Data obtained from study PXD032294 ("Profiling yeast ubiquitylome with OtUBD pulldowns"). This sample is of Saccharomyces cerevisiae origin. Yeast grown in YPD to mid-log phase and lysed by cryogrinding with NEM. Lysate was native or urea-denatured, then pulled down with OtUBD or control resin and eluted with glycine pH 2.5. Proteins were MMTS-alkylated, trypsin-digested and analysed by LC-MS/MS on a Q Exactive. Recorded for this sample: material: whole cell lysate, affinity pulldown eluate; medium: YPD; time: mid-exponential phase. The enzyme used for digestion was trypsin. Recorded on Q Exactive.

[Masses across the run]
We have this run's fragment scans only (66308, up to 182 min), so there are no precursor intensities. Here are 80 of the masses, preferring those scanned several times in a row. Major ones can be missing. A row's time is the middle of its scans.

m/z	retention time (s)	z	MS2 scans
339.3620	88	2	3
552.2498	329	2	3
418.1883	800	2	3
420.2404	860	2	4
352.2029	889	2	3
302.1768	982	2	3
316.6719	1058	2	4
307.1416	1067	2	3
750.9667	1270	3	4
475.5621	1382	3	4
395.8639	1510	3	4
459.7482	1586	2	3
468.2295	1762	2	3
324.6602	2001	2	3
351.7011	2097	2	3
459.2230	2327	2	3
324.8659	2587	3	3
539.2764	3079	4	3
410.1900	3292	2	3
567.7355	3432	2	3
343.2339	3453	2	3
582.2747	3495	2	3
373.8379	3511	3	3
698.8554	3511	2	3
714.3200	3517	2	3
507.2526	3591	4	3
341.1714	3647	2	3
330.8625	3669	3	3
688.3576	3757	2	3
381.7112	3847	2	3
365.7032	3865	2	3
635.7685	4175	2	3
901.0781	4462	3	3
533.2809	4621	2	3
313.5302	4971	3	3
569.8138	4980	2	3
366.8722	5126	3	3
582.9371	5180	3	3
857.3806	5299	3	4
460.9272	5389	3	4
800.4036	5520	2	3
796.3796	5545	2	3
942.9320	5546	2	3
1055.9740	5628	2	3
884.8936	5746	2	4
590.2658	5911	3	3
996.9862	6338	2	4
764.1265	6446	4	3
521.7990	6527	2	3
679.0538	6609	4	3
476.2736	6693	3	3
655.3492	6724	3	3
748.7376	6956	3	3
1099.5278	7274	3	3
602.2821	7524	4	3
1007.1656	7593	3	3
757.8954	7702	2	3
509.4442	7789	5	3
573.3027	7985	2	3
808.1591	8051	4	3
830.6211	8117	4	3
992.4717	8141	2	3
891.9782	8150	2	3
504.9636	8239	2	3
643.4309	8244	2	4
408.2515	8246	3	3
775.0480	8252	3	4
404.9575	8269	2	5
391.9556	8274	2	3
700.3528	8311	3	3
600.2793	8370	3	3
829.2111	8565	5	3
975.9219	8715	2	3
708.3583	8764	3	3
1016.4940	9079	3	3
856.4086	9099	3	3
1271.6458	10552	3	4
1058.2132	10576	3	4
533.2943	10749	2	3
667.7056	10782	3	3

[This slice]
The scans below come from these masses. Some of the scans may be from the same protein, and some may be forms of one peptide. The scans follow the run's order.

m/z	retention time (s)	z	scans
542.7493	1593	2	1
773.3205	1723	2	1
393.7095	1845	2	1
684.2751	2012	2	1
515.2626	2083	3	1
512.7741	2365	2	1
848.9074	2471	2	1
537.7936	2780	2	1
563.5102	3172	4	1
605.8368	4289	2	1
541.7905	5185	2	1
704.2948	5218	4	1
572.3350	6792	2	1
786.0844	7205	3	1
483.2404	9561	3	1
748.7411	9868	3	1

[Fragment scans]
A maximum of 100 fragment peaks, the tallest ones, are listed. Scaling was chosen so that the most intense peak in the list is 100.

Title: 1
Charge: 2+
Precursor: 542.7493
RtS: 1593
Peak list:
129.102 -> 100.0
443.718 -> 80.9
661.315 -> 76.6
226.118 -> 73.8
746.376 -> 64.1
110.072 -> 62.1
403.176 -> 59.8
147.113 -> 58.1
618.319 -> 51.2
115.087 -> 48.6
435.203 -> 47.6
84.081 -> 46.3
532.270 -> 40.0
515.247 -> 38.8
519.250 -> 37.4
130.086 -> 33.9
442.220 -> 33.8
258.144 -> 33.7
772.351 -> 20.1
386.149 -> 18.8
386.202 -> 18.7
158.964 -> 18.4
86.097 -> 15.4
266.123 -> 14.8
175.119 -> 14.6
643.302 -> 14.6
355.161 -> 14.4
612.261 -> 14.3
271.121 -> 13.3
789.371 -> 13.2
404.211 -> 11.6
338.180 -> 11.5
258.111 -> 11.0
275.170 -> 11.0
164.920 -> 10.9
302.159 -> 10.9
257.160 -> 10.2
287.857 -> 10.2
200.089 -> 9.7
Peak annotations:
mz,ion
147.113,y1 +K
275.170,y2 +Q
404.211,y3 +E
532.270,y4 +Q
661.315,y5 +E
789.371,y6 +Q
443.718,y7++ +P
129.102,y1-H2O
130.086,y1-NH3
257.160,y2-H2O
258.144,y2-NH3
386.202,y3-H2O
515.247,y4-NH3
643.302,y5-H2O
772.351,y6-NH3
435.203,y7-NH3++
355.161,int PQE
612.261,int PQEQE
84.081,imm K-NH3
Top candidate: [Gln->pyro-Glu]-QSPQEQEQK
Reliability: 99%
Protein: High-affinity glutamine permease (GNP1, P48813)

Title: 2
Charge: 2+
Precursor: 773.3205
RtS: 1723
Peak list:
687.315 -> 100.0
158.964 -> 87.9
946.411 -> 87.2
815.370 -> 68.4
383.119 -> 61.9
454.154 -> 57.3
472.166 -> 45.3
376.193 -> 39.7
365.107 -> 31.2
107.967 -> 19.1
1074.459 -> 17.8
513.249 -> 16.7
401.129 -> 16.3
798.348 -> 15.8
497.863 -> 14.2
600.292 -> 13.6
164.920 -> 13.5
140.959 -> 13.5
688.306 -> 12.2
Peak annotations:
mz,ion
376.193,y3 +SNR
513.249,y4 +H
600.292,y5 +S
687.315,y6 +S
815.370,y7 +Q
946.411,y8 +M
1074.459,y9 +Q
401.129,b4
472.166,b5 +A
798.348,y7-NH3
383.119,b4-H2O
454.154,b5-H2O
Top candidate: [Gln->pyro-Glu]-QDSSAQMQSSHSNR
Reliability: 99%
Protein: Chromatin structure-remodeling complex protein RSC3 (RSC3, Q06639)

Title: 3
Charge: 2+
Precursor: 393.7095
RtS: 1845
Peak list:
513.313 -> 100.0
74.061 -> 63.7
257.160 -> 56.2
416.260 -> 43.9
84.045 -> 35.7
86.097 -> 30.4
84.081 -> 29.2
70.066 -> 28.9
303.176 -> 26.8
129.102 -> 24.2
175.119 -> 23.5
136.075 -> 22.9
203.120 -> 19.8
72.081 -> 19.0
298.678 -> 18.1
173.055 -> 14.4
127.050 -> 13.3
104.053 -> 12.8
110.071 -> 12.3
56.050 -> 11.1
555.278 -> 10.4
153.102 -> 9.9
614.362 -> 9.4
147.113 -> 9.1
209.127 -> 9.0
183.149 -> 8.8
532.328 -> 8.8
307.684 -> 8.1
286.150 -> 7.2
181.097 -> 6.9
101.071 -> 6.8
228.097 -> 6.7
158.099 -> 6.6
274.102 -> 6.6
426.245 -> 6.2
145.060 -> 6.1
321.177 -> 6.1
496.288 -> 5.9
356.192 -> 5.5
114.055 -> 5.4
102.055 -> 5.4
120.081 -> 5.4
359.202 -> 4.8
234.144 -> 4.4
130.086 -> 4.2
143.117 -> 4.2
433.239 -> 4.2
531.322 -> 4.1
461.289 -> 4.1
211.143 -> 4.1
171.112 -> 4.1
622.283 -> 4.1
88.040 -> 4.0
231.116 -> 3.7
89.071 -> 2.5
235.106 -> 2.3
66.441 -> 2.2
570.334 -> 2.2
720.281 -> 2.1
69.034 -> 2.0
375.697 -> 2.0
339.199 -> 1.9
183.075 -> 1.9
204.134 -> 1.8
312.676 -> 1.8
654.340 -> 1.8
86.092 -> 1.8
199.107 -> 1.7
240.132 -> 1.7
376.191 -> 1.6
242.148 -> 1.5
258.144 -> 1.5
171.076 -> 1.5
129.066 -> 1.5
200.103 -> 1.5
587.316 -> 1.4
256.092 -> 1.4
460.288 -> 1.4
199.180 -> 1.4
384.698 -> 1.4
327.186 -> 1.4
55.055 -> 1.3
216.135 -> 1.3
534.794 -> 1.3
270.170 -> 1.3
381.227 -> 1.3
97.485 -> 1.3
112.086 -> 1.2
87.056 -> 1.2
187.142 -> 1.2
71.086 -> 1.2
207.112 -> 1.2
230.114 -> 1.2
Peak annotations:
mz,ion
175.119,y1 +R
303.176,y2 +Q
416.260,y3 +I
513.313,y4 +P
257.160,y4++
614.362,y5 +T
307.684,y5++
173.055,b2 +GD
274.102,b3 +T
286.150,y2-NH3
496.288,y4-NH3
298.678,y5-H2O++
356.192,y6-H2O++
256.092,b3-H2O
145.060,a2
171.112,int TP-CO
181.097,int TP-H2O
183.149,int PI-CO
199.107,int TP
211.143,int PI
242.148,int IQ
339.199,int PIQ
70.066,imm P
74.061,imm T
84.045,imm Q-NH3
86.097,imm L/I
88.040,imm D
101.071,imm Q
112.086,imm R-NH3
Top candidate: GDTPIQR
Reliability: 98%
Protein: High-affinity glutamine permease (GNP1, P48813)

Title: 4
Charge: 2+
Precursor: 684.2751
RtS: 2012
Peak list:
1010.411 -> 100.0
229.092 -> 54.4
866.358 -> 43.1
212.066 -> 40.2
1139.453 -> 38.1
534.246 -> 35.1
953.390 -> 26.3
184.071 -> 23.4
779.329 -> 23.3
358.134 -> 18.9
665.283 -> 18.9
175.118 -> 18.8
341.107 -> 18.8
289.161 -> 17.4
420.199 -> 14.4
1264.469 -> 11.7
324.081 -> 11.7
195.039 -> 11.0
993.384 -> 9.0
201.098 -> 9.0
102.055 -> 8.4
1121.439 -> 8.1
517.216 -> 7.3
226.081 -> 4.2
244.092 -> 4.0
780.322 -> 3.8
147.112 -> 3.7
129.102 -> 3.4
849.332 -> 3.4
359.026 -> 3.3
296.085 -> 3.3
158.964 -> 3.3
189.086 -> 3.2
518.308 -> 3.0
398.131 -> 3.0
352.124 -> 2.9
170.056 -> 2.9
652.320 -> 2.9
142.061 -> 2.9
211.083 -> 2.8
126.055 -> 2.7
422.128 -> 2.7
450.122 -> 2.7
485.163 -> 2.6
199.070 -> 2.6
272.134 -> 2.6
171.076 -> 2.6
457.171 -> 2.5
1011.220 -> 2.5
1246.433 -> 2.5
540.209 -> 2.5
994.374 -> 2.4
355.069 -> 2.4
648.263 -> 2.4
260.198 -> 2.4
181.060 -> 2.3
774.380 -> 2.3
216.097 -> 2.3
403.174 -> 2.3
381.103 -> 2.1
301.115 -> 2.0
Peak annotations:
mz,ion
175.118,y1 +R
289.161,y2 +N
420.199,y3 +M
534.246,y4 +N
665.283,y5 +M
779.329,y6 +N
866.358,y7 +S
953.390,y8 +S
1010.411,y9 +G
1139.453,y10 +E
229.092,b2 +NN
358.134,b3 +E
272.134,y2-NH3
403.174,y3-NH3
517.216,y4-NH3
648.263,y5-NH3
849.332,y7-NH3
993.384,y9-NH3
1121.439,y10-H2O
211.083,b2-H2O
212.066,b2-NH3
341.107,b3-NH3
398.131,b4-NH3
485.163,b5-NH3
201.098,a2
216.097,int NE-CO
226.081,int NE-H2O
244.092,int NE
301.115,int NEG
102.055,imm E
Top candidate: NNEGSSNMNMNR
Reliability: 99%
Protein: High-affinity glutamine permease (GNP1, P48813)

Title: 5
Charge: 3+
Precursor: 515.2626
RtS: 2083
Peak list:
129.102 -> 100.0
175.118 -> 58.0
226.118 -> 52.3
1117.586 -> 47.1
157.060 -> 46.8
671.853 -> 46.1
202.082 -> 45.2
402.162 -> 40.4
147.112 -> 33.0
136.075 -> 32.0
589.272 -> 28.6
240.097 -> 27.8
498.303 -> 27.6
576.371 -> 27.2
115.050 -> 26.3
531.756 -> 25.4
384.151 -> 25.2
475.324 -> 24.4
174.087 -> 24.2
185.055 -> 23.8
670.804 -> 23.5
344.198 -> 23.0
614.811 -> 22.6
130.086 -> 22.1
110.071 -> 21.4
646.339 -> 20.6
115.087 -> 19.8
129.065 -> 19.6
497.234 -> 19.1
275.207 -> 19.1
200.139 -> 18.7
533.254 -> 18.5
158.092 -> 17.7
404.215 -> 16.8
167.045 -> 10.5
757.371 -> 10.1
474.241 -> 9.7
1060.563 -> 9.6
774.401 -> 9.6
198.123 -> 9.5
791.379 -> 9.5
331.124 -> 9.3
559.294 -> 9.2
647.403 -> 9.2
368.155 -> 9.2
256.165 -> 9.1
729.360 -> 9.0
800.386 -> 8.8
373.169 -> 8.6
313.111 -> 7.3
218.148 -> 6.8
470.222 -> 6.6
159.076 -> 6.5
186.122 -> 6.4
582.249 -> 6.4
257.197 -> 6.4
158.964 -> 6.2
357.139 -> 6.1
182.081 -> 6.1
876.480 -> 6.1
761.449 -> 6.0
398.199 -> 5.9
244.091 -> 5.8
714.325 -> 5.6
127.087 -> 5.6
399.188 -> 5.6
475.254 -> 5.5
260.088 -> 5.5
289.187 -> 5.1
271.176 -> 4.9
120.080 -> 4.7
Peak annotations:
mz,ion
147.112,y1 +K
275.207,y2 +K
475.324,y4 +SI
576.371,y5 +T
647.403,y6 +A
761.449,y7 +N
876.480,y8 +D
1060.563,y10 +PS
1117.586,y11 +G
559.294,y11++
671.853,y13++ +PQ
202.082,b2 +SN
129.102,y1-H2O
130.086,y1-NH3
257.197,y2-H2O
614.811,y12-NH3++
185.055,b2-NH3
174.087,a2
357.139,int GPSD
402.162,int DNAT
582.249,int PQGPSD
Top candidate: SNPQGPSDNATSIKK
Reliability: 99%
Protein: UBX domain-containing protein 4 (UBX4, P54730)
Probable co-eluting peptide: EQQLEDAAK (2+, m/z 516.25): y2 218.148, y3 289.187, y4 404.215, y5 533.254, y6 646.339, y7 774.401

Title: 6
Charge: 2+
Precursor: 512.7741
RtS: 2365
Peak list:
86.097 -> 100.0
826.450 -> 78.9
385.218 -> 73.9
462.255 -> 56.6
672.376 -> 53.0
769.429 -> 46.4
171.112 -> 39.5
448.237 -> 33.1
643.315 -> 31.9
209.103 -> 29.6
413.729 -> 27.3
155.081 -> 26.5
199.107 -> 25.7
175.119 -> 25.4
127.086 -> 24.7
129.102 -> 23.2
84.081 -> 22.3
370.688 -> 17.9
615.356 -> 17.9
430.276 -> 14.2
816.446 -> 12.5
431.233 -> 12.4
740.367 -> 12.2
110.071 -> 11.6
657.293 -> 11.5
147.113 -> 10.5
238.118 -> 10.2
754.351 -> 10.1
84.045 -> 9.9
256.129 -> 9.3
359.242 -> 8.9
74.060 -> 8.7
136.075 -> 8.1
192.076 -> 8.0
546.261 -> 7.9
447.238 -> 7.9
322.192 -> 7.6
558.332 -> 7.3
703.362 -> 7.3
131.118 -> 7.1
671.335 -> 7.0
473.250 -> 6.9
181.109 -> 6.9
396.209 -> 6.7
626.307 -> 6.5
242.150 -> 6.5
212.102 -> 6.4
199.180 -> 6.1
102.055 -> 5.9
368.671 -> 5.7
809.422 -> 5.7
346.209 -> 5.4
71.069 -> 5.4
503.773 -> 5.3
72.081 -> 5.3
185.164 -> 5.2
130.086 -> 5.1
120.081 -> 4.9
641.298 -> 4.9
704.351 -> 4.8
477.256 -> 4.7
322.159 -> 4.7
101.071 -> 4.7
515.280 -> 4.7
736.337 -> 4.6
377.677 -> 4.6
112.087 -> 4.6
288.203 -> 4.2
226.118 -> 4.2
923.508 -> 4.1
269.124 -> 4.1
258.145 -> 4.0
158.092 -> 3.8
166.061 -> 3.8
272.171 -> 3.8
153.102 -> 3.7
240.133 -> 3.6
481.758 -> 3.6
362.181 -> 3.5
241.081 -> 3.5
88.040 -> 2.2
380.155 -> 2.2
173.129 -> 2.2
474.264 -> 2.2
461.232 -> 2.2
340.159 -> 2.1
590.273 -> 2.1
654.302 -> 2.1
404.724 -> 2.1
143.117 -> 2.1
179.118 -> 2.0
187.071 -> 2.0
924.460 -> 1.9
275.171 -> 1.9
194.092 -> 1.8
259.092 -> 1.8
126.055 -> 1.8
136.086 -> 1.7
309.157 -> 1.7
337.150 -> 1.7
Peak annotations:
mz,ion
147.113,y1 +K
275.171,y2 +Q
346.209,y3 +A
461.232,y4 +D
590.273,y5 +E
703.362,y6 +L
816.446,y7 +L
477.256,y8++ +H
209.103,b2 +AH
129.102,y1-H2O
130.086,y1-NH3
258.145,y2-NH3
181.109,a2
503.773,p-H2O++
84.045,imm E-H2O
84.081,imm K-NH3
86.097,imm L/I
88.040,imm D
101.071,imm Q
102.055,imm E
110.071,imm H
Top candidate: AHLLEDAQK
Reliability: 99%
Protein: UBX domain-containing protein 4 (UBX4, P54730)

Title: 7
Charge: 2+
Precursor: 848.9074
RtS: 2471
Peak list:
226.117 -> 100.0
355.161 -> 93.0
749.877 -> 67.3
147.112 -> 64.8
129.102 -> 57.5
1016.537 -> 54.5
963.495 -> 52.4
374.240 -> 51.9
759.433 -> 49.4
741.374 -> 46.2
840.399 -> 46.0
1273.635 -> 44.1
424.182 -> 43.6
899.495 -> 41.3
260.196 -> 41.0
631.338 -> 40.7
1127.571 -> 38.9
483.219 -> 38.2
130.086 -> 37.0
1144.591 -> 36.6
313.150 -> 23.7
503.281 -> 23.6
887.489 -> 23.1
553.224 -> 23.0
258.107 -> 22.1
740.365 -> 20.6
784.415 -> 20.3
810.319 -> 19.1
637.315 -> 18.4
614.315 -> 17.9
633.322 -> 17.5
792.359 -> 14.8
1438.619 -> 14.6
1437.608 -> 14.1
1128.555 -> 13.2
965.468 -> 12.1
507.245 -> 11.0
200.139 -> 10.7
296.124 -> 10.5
Against scan 1, the neutral mass is about 612.32 Da heavier. Shared peaks include that scan's y1. Shifted by that mass, divided by the ion's charge: that scan's y2 to 887.489 (y7 here), y3 to 1016.537 (y8 here), y4 to 1144.591 (y9 here), y5 to 1273.635 (y10 here), y7++ to 749.877 (y12++ here).
Peak annotations:
mz,ion
147.112,y1 +K
260.196,y2 +L
374.240,y3 +N
503.281,y4 +E
631.338,y5 +Q
759.433,y6 +K
887.489,y7 +Q
1016.537,y8 +E
1144.591,y9 +Q
1273.635,y10 +E
637.315,y10++
749.877,y12++ +PQ
296.124,b3 +[Gln->pyro-Glu]-QSP
424.182,b4 +Q
553.224,b5 +E
810.319,b7 +QE
1437.608,b12
129.102,y1-H2O
130.086,y1-NH3
614.315,y5-NH3
1127.571,y9-NH3
840.399,p-NH3++
226.117,int PQ
258.107,int QE
313.150,int SPQ
355.161,int PQE
483.219,int PQEQ
1438.619,b12 isotope
Top candidate: [Gln->pyro-Glu]-QSPQEQEQKQENLK
Reliability: 99%
Protein: High-affinity glutamine permease (GNP1, P48813)

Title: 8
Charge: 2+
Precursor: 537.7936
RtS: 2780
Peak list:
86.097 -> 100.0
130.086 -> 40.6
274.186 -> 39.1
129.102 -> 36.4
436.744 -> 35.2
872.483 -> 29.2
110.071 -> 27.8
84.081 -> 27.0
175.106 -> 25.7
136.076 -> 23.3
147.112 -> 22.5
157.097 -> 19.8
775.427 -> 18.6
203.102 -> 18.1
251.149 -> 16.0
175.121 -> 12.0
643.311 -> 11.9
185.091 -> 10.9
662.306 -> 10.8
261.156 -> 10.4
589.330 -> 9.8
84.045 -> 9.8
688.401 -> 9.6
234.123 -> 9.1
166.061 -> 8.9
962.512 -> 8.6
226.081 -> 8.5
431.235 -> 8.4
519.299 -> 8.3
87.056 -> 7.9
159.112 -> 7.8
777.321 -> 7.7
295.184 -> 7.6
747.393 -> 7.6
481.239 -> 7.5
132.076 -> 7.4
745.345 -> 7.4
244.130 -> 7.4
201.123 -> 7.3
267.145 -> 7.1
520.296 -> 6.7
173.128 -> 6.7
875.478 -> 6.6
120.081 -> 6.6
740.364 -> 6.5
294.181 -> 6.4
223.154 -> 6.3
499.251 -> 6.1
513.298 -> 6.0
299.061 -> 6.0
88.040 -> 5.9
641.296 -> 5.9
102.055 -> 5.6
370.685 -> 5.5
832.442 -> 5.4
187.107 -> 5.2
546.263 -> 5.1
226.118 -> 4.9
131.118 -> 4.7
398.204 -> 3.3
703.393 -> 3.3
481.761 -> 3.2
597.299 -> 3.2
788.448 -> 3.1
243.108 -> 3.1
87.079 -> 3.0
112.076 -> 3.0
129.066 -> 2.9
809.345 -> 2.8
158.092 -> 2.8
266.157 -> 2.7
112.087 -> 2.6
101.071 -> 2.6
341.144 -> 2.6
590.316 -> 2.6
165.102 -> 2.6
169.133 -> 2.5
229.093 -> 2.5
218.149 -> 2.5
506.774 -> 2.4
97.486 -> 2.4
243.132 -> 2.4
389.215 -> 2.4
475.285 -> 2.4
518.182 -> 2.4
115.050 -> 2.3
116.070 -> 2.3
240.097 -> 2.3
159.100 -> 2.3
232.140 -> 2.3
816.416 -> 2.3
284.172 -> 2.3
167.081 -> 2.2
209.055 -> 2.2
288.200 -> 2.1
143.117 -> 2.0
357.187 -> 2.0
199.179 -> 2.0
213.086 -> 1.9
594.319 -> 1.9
Peak annotations:
mz,ion
147.112,y1 +K
261.156,y2 +N
475.285,y4 +TI
589.330,y5 +N
688.401,y6 +V
775.427,y7 +S
872.483,y8 +P
436.744,y8++
203.102,b2 +TT
129.102,y1-H2O
130.086,y1-NH3
244.130,y2-NH3
185.091,b2-H2O
175.106,a2
398.204,int PSVN
499.251,int PSVNT
84.081,imm K-NH3
86.097,imm L/I
87.056,imm N
Top candidate: TTPSVNTINK
Reliability: 99%
Protein: UBX domain-containing protein 4 (UBX4, P54730)

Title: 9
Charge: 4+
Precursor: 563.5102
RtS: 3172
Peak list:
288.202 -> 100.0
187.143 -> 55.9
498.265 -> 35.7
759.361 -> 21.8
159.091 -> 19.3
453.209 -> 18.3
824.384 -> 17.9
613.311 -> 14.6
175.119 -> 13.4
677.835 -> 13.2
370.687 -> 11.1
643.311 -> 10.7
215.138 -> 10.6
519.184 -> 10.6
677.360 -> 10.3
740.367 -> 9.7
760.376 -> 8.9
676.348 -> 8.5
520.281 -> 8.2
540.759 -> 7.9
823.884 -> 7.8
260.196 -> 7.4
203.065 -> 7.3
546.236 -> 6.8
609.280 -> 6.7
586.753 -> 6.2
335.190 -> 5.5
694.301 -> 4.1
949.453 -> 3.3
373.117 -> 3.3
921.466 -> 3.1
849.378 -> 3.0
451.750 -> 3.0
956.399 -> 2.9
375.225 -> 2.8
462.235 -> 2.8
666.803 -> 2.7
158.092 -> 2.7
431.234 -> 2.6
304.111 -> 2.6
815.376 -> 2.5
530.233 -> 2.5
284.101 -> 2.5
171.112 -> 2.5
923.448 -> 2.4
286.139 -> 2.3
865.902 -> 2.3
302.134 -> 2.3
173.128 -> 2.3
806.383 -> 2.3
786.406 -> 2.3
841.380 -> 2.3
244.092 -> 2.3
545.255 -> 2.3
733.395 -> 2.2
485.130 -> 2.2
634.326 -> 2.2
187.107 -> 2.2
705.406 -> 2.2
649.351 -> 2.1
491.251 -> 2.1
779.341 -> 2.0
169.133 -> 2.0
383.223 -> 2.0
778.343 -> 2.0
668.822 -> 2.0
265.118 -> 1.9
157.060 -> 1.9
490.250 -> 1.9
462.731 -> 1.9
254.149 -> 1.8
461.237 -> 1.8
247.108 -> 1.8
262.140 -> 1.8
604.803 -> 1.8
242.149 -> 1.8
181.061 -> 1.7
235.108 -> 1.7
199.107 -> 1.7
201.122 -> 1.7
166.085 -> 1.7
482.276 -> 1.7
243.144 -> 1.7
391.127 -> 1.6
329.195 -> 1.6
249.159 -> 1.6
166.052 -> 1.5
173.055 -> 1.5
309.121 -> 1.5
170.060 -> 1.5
Peak annotations:
mz,ion
175.119,y1 +R
383.223,y6++
451.750,y7++ +H
520.281,y8++ +H
613.311,y10++ +GE
677.835,y11++ +E
759.361,y12++ +Y
823.884,y13++ +E
215.138,b2 +TI
158.092,y1-NH3
677.360,y5-NH3
604.803,y10-NH3++
668.822,y11-H2O++
815.376,y13-NH3++
187.143,a2
373.117,int ENM[Oxidation]-H2O
391.127,int ENM[Oxidation]
Top candidate: TIENM[Oxidation]EYEGEHHASYLRR
Reliability: 99%
Protein: High-affinity glutamine permease (GNP1, P48813)

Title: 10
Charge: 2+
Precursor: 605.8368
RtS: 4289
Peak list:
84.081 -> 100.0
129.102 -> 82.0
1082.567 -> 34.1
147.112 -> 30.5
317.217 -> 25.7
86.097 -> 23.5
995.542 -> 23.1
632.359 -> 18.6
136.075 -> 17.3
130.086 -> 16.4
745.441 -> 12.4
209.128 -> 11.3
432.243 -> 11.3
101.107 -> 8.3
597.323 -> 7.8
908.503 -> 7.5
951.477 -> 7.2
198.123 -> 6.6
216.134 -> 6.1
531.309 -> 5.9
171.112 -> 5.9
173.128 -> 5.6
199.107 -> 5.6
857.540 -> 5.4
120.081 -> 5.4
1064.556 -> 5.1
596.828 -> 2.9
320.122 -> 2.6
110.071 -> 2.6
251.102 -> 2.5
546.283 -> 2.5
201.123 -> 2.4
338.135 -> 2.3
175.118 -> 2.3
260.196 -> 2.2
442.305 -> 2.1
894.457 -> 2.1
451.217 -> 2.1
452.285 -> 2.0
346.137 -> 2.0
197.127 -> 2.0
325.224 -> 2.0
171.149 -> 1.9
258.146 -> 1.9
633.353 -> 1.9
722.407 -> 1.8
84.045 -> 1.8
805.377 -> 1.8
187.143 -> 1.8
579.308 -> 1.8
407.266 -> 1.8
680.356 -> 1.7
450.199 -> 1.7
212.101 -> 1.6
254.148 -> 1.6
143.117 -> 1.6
Peak annotations:
mz,ion
147.112,y1 +K
260.196,y2 +I
317.217,y3 +G
432.243,y4 +D
531.309,y5 +V
632.359,y6 +T
745.441,y7 +I
908.503,y8 +Y
995.542,y9 +S
1082.567,y10 +S
216.134,b2 +KS
579.308,b5 +SYI
680.356,b6 +T
894.457,b8 +VD
951.477,b9 +G
1064.556,b10 +I
129.102,y1-H2O
130.086,y1-NH3
198.123,b2-H2O
199.107,b2-NH3
101.107,a1
596.828,p-H2O++
597.323,p-NH3++
143.117,int GI-CO
171.112,int GI
173.128,int TV-CO
201.123,int TV
251.102,int SY
320.122,int SSY-H2O
338.135,int SSY
451.217,int SSYI
84.081,imm K-NH3
86.097,imm L/I
136.075,imm Y
Top candidate: KSSYITVDGIK
Reliability: 99%
Protein: High-affinity glutamine permease (GNP1, P48813)

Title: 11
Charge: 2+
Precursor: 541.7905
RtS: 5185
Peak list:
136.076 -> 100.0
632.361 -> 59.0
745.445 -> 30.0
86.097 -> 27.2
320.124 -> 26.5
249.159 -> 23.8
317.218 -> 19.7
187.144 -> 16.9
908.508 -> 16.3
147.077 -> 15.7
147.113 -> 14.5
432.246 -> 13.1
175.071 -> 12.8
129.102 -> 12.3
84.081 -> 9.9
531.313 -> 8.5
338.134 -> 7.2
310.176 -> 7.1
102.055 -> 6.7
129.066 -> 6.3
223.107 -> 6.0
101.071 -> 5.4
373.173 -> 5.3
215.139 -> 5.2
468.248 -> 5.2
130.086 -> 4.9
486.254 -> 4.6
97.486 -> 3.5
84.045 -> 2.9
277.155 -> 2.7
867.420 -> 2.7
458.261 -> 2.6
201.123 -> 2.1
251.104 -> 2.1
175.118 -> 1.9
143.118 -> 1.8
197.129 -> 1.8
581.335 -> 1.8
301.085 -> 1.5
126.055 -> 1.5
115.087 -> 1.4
Relative to scan 10, the neutral mass is about 128.09 Da lighter. The peaks in common include that scan's y1, y3, y4, y5, y6, y7 and y8.
Peak annotations:
mz,ion
147.113,y1 +K
317.218,y3 +GI
432.246,y4 +D
531.313,y5 +V
632.361,y6 +T
745.445,y7 +I
908.508,y8 +Y
175.071,b2 +SS
338.134,b3 +Y
129.102,y1-H2O
130.086,y1-NH3
320.124,b3-H2O
147.077,a2
187.144,int IT-CO
197.129,int IT-H2O
201.123,int TV
215.139,int IT
223.107,int SY-CO
249.159,int YI-CO
251.104,int SY
277.155,int YI
373.173,int TVDG
84.081,imm K-NH3
86.097,imm L/I
136.076,imm Y
Top candidate: SSYITVDGIK
Reliability: 99%
Protein: High-affinity glutamine permease (GNP1, P48813)

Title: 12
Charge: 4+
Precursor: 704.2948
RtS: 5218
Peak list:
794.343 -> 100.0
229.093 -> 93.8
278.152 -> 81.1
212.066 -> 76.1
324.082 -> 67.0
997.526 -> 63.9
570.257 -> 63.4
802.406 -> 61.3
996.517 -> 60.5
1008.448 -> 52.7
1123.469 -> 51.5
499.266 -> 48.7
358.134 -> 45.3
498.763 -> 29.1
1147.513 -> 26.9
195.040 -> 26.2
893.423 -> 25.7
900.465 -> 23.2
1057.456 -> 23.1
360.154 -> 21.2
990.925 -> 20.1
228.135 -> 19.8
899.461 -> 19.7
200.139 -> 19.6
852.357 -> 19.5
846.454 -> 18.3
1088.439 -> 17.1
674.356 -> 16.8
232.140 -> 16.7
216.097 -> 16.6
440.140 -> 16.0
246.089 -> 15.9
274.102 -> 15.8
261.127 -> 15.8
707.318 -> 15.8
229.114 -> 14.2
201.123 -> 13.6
Peak annotations:
mz,ion
278.152,y2 +MK
570.257,y4 +YE
707.318,y5 +H
794.343,y6 +S
893.423,y7 +V
1008.448,y8 +D
1123.469,y9 +D
990.925,y16++
229.093,b2 +NN
358.134,b3 +E
261.127,y2-NH3
212.066,b2-NH3
246.089,int NM
274.102,int EGS
Top candidate: NNEGSSNMNMNRNDLDDVSHYEMK
Reliability: 90%
Protein: High-affinity glutamine permease (GNP1, P48813)

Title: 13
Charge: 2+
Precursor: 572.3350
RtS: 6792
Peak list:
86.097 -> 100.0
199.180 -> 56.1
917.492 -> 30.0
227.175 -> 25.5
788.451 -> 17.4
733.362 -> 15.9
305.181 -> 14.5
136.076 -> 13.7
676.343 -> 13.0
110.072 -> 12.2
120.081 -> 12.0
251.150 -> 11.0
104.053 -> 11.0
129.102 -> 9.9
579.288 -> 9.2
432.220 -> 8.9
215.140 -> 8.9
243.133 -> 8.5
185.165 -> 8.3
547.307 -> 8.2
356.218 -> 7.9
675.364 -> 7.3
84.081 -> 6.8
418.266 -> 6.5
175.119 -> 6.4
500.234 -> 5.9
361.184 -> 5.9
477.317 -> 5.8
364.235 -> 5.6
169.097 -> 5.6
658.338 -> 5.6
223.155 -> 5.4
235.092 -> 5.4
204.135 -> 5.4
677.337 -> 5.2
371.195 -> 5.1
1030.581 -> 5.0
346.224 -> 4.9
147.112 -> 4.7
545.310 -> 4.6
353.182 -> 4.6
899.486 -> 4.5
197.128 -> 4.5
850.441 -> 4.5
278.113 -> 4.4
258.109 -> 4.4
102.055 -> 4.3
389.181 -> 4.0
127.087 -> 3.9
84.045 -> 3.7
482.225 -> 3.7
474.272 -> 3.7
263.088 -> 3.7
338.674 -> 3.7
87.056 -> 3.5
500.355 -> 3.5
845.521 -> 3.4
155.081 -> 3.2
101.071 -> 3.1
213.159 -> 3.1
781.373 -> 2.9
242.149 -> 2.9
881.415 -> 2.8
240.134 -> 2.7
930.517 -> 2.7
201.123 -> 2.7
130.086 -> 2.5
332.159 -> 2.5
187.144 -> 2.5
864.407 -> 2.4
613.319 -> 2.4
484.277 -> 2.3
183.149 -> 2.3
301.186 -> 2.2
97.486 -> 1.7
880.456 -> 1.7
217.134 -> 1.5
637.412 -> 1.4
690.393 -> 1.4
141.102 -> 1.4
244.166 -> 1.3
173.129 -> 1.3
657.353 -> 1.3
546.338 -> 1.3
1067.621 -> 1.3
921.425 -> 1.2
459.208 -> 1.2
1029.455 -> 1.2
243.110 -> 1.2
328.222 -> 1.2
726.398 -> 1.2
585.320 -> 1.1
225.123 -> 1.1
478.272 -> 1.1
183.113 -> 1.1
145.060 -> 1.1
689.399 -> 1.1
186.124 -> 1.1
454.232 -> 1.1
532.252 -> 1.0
Peak annotations:
mz,ion
147.112,y1 +K
204.135,y2 +G
305.181,y3 +T
418.266,y4 +I
547.307,y5 +E
675.364,y6 +Q
788.451,y7 +L
917.492,y8 +E
1030.581,y9 +L
227.175,b2 +LL
356.218,b3 +E
726.398,b6 +LQE
129.102,y1-H2O
130.086,y1-NH3
186.124,y2-H2O
657.353,y6-H2O
658.338,y6-NH3
899.486,y8-H2O
199.180,a2
328.222,a3
187.144,int IT-CO
197.128,int IT-H2O
215.140,int IT
225.123,int LE-H2O
242.149,int LQ
243.133,int LE
258.109,int QE
353.182,int ELQ-H2O
371.195,int ELQ
484.277,int LELQ
500.234,int ELQE
84.045,imm E-H2O
84.081,imm K-NH3
86.097,imm L/I
101.071,imm Q
102.055,imm E
Top candidate: LLELQEITGK
Reliability: 99%
Protein: Chromatin structure-remodeling complex protein RSC3 (RSC3, Q06639)

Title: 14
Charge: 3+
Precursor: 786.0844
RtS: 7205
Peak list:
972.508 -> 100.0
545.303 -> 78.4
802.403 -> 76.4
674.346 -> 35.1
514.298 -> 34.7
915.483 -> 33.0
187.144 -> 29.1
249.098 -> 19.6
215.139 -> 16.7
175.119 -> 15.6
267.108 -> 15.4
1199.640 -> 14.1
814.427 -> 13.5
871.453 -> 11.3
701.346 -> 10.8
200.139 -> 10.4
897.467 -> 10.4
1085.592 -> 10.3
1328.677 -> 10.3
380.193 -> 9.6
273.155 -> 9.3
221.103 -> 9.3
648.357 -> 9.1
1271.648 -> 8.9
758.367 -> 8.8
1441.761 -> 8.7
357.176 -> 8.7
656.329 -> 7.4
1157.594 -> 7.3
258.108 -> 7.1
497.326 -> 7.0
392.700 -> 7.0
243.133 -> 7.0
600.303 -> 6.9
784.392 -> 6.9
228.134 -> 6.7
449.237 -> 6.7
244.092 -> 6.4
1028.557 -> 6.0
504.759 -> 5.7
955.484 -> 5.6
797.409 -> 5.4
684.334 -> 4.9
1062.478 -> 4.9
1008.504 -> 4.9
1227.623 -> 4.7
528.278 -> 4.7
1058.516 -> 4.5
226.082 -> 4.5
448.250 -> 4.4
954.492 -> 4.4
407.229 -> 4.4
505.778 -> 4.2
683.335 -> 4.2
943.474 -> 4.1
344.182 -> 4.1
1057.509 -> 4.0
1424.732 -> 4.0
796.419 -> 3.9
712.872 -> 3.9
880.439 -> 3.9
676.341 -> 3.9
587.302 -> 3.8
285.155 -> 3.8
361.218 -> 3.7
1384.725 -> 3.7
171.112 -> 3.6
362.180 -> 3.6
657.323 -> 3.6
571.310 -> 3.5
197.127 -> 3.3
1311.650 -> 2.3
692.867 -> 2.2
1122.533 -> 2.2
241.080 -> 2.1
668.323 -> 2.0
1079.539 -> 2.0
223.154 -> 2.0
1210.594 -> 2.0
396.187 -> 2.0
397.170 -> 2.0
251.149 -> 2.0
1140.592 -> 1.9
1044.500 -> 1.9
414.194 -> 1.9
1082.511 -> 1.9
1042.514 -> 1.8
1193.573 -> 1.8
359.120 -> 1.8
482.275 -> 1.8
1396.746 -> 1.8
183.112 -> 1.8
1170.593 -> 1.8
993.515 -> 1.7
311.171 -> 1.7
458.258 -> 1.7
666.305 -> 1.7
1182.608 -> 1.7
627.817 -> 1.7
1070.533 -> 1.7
Peak annotations:
mz,ion
175.119,y1 +R
361.218,y3 +SV
448.250,y4 +S
545.303,y5 +P
273.155,y5++
674.346,y6 +E
802.403,y7 +Q
972.508,y9 +GI
1085.592,y10 +L
1199.640,y11 +N
1328.677,y12 +E
215.139,b2 +TI
458.258,b4 +KD
587.302,b5 +E
701.346,b6 +N
814.427,b7 +L
915.483,b8 +T
1028.557,b9 +L
1157.594,b10 +E
1271.648,b11 +N
1384.725,b12 +L
692.867,b12++
1441.761,b13 +G
528.278,y5-NH3
656.329,y6-H2O
657.323,y6-NH3
784.392,y7-H2O
392.700,y7-H2O++
954.492,y9-H2O
955.484,y9-NH3
1182.608,y11-NH3
1311.650,y12-NH3
197.127,b2-H2O
683.335,b6-H2O
796.419,b7-H2O
797.409,b7-NH3
897.467,b8-H2O
449.237,b8-H2O++
505.778,b9-H2O++
627.817,b11-NH3++
1424.732,b13-NH3
712.872,b13-NH3++
187.144,a2
171.112,int LG
200.139,int NL-CO
226.082,int EN-H2O
228.134,int NL
243.133,int LE
244.092,int EN
258.108,int QE
285.155,int NLG
344.182,int TLE
357.176,int ENL
359.120,int DEN
414.194,int ENLG
Top candidate: TIKDENLTLENLGIQEPSSVR
Reliability: 99%
Protein: UBX domain-containing protein 4 (UBX4, P54730)
Probable co-eluting peptide: EHLTEGGNMAFHNHLNDFAHIEDPLER (4+, m/z 786.61): b2 267.108, b3 380.193, y4 514.298, y6 758.367, y7 871.453, y8 1008.504, y9 1079.539

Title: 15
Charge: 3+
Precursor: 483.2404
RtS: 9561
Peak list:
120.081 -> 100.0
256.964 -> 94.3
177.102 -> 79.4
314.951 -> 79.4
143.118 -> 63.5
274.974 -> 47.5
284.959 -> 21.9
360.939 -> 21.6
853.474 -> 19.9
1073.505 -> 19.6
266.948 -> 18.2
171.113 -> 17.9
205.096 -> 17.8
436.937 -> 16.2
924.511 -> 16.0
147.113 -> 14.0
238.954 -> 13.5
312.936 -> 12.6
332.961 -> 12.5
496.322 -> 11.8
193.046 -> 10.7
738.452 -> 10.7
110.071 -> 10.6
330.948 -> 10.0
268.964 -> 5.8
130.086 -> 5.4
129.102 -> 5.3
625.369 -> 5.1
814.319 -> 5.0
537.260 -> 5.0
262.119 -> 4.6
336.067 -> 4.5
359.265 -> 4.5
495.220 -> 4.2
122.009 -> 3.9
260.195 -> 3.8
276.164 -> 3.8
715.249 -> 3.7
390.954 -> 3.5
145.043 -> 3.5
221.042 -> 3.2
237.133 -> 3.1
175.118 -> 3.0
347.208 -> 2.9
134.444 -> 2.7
Peak annotations:
mz,ion
147.113,y1 +K
260.195,y2 +L
359.265,y3 +V
496.322,y4 +H
625.369,y5 +E
738.452,y6 +L
853.474,y7 +D
924.511,y8 +A
1073.505,y9 +C[Methylthio]
537.260,y9++
205.096,b2 +GF
262.119,b3 +G
129.102,y1-H2O
130.086,y1-NH3
177.102,a2
336.067,int C[Methylthio]AD
495.220,int DLEH
110.071,imm H
120.081,imm F
Top candidate: GFGIC[Methylthio]ADLEHVLK
Reliability: 99%
Protein: D-serine dehydratase (DSD1, P53095)

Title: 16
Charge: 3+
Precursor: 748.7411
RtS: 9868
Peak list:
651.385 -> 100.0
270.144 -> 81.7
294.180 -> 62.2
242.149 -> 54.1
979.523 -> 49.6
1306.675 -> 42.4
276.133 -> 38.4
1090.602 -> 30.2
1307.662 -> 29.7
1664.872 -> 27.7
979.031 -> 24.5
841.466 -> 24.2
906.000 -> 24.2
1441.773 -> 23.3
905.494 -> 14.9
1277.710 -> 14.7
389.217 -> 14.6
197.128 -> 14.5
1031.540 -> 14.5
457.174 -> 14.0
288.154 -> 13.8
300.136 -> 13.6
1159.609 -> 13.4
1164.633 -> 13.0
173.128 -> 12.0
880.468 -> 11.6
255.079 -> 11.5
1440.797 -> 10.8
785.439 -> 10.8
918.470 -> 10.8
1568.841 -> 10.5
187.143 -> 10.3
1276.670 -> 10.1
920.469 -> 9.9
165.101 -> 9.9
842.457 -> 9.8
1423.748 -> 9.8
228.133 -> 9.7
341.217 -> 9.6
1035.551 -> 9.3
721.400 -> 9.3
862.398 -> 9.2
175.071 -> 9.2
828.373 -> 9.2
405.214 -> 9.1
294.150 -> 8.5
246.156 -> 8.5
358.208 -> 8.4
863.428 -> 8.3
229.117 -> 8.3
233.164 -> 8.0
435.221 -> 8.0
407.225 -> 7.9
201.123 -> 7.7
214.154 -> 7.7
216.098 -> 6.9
Peak annotations:
mz,ion
294.180,y2 +FK
651.385,y5 +PFL
1164.633,y9
1277.710,y10 +L
1568.841,y12 +QY
841.466,y13++ +I
905.494,y14++ +Q
979.031,y15++ +F
175.071,b2 +SS
288.154,b3 +I
435.221,b4 +F
1423.748,y11-NH3
270.144,b3-H2O
407.225,a4
173.128,int SI-CO
201.123,int SI
214.154,int QI-CO
242.149,int QI
276.133,int FQ
358.208,int PFL
389.217,int IFQ
405.214,int IQY
906.000,y14++ isotope
Top candidate: SSIFQIQYLIERDPFLFK
Reliability: 99%
Protein: Chromatin structure-remodeling complex protein RSC3 (RSC3, Q06639)

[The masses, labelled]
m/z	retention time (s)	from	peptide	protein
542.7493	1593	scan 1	[Gln->pyro-Glu]-QSPQEQEQK	GNP1
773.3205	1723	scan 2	[Gln->pyro-Glu]-QDSSAQMQSSHSNR	RSC3
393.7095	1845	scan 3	GDTPIQR	GNP1
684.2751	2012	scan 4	NNEGSSNMNMNR	GNP1
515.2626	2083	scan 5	SNPQGPSDNATSIKK	UBX4
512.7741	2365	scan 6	AHLLEDAQK	UBX4
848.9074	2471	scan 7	[Gln->pyro-Glu]-QSPQEQEQKQENLK	GNP1
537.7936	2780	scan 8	TTPSVNTINK	UBX4
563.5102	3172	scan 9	TIENM[Oxidation]EYEGEHHASYLRR	GNP1
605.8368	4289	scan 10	KSSYITVDGIK	GNP1
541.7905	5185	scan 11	SSYITVDGIK	GNP1
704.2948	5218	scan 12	NNEGSSNMNMNRNDLDDVSHYEMK	GNP1
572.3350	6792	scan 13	LLELQEITGK	RSC3
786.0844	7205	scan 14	TIKDENLTLENLGIQEPSSVR	UBX4
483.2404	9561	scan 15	GFGIC[Methylthio]ADLEHVLK	DSD1
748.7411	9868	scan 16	SSIFQIQYLIERDPFLFK	RSC3

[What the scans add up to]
- Scans 1, 3, 4, 7, 9, 10, 11 and 12: 8 peptides of High-affinity glutamine permease (GNP1, P48813). These scans cover residues 11-34, 62-79, 122-146 and 334-340 of its 663 residues.
- Scans 2, 13 and 16: 3 peptides of Chromatin structure-remodeling complex protein RSC3 (RSC3, Q06639). These scans cover residues 189-198, 209-222 and 299-316 of its 885 residues.
- Scans 5, 6, 8 and 14: 4 peptides of UBX domain-containing protein 4 (UBX4, P54730). These scans cover residues 143-163, 363-371 and 378-402 of its 416 residues.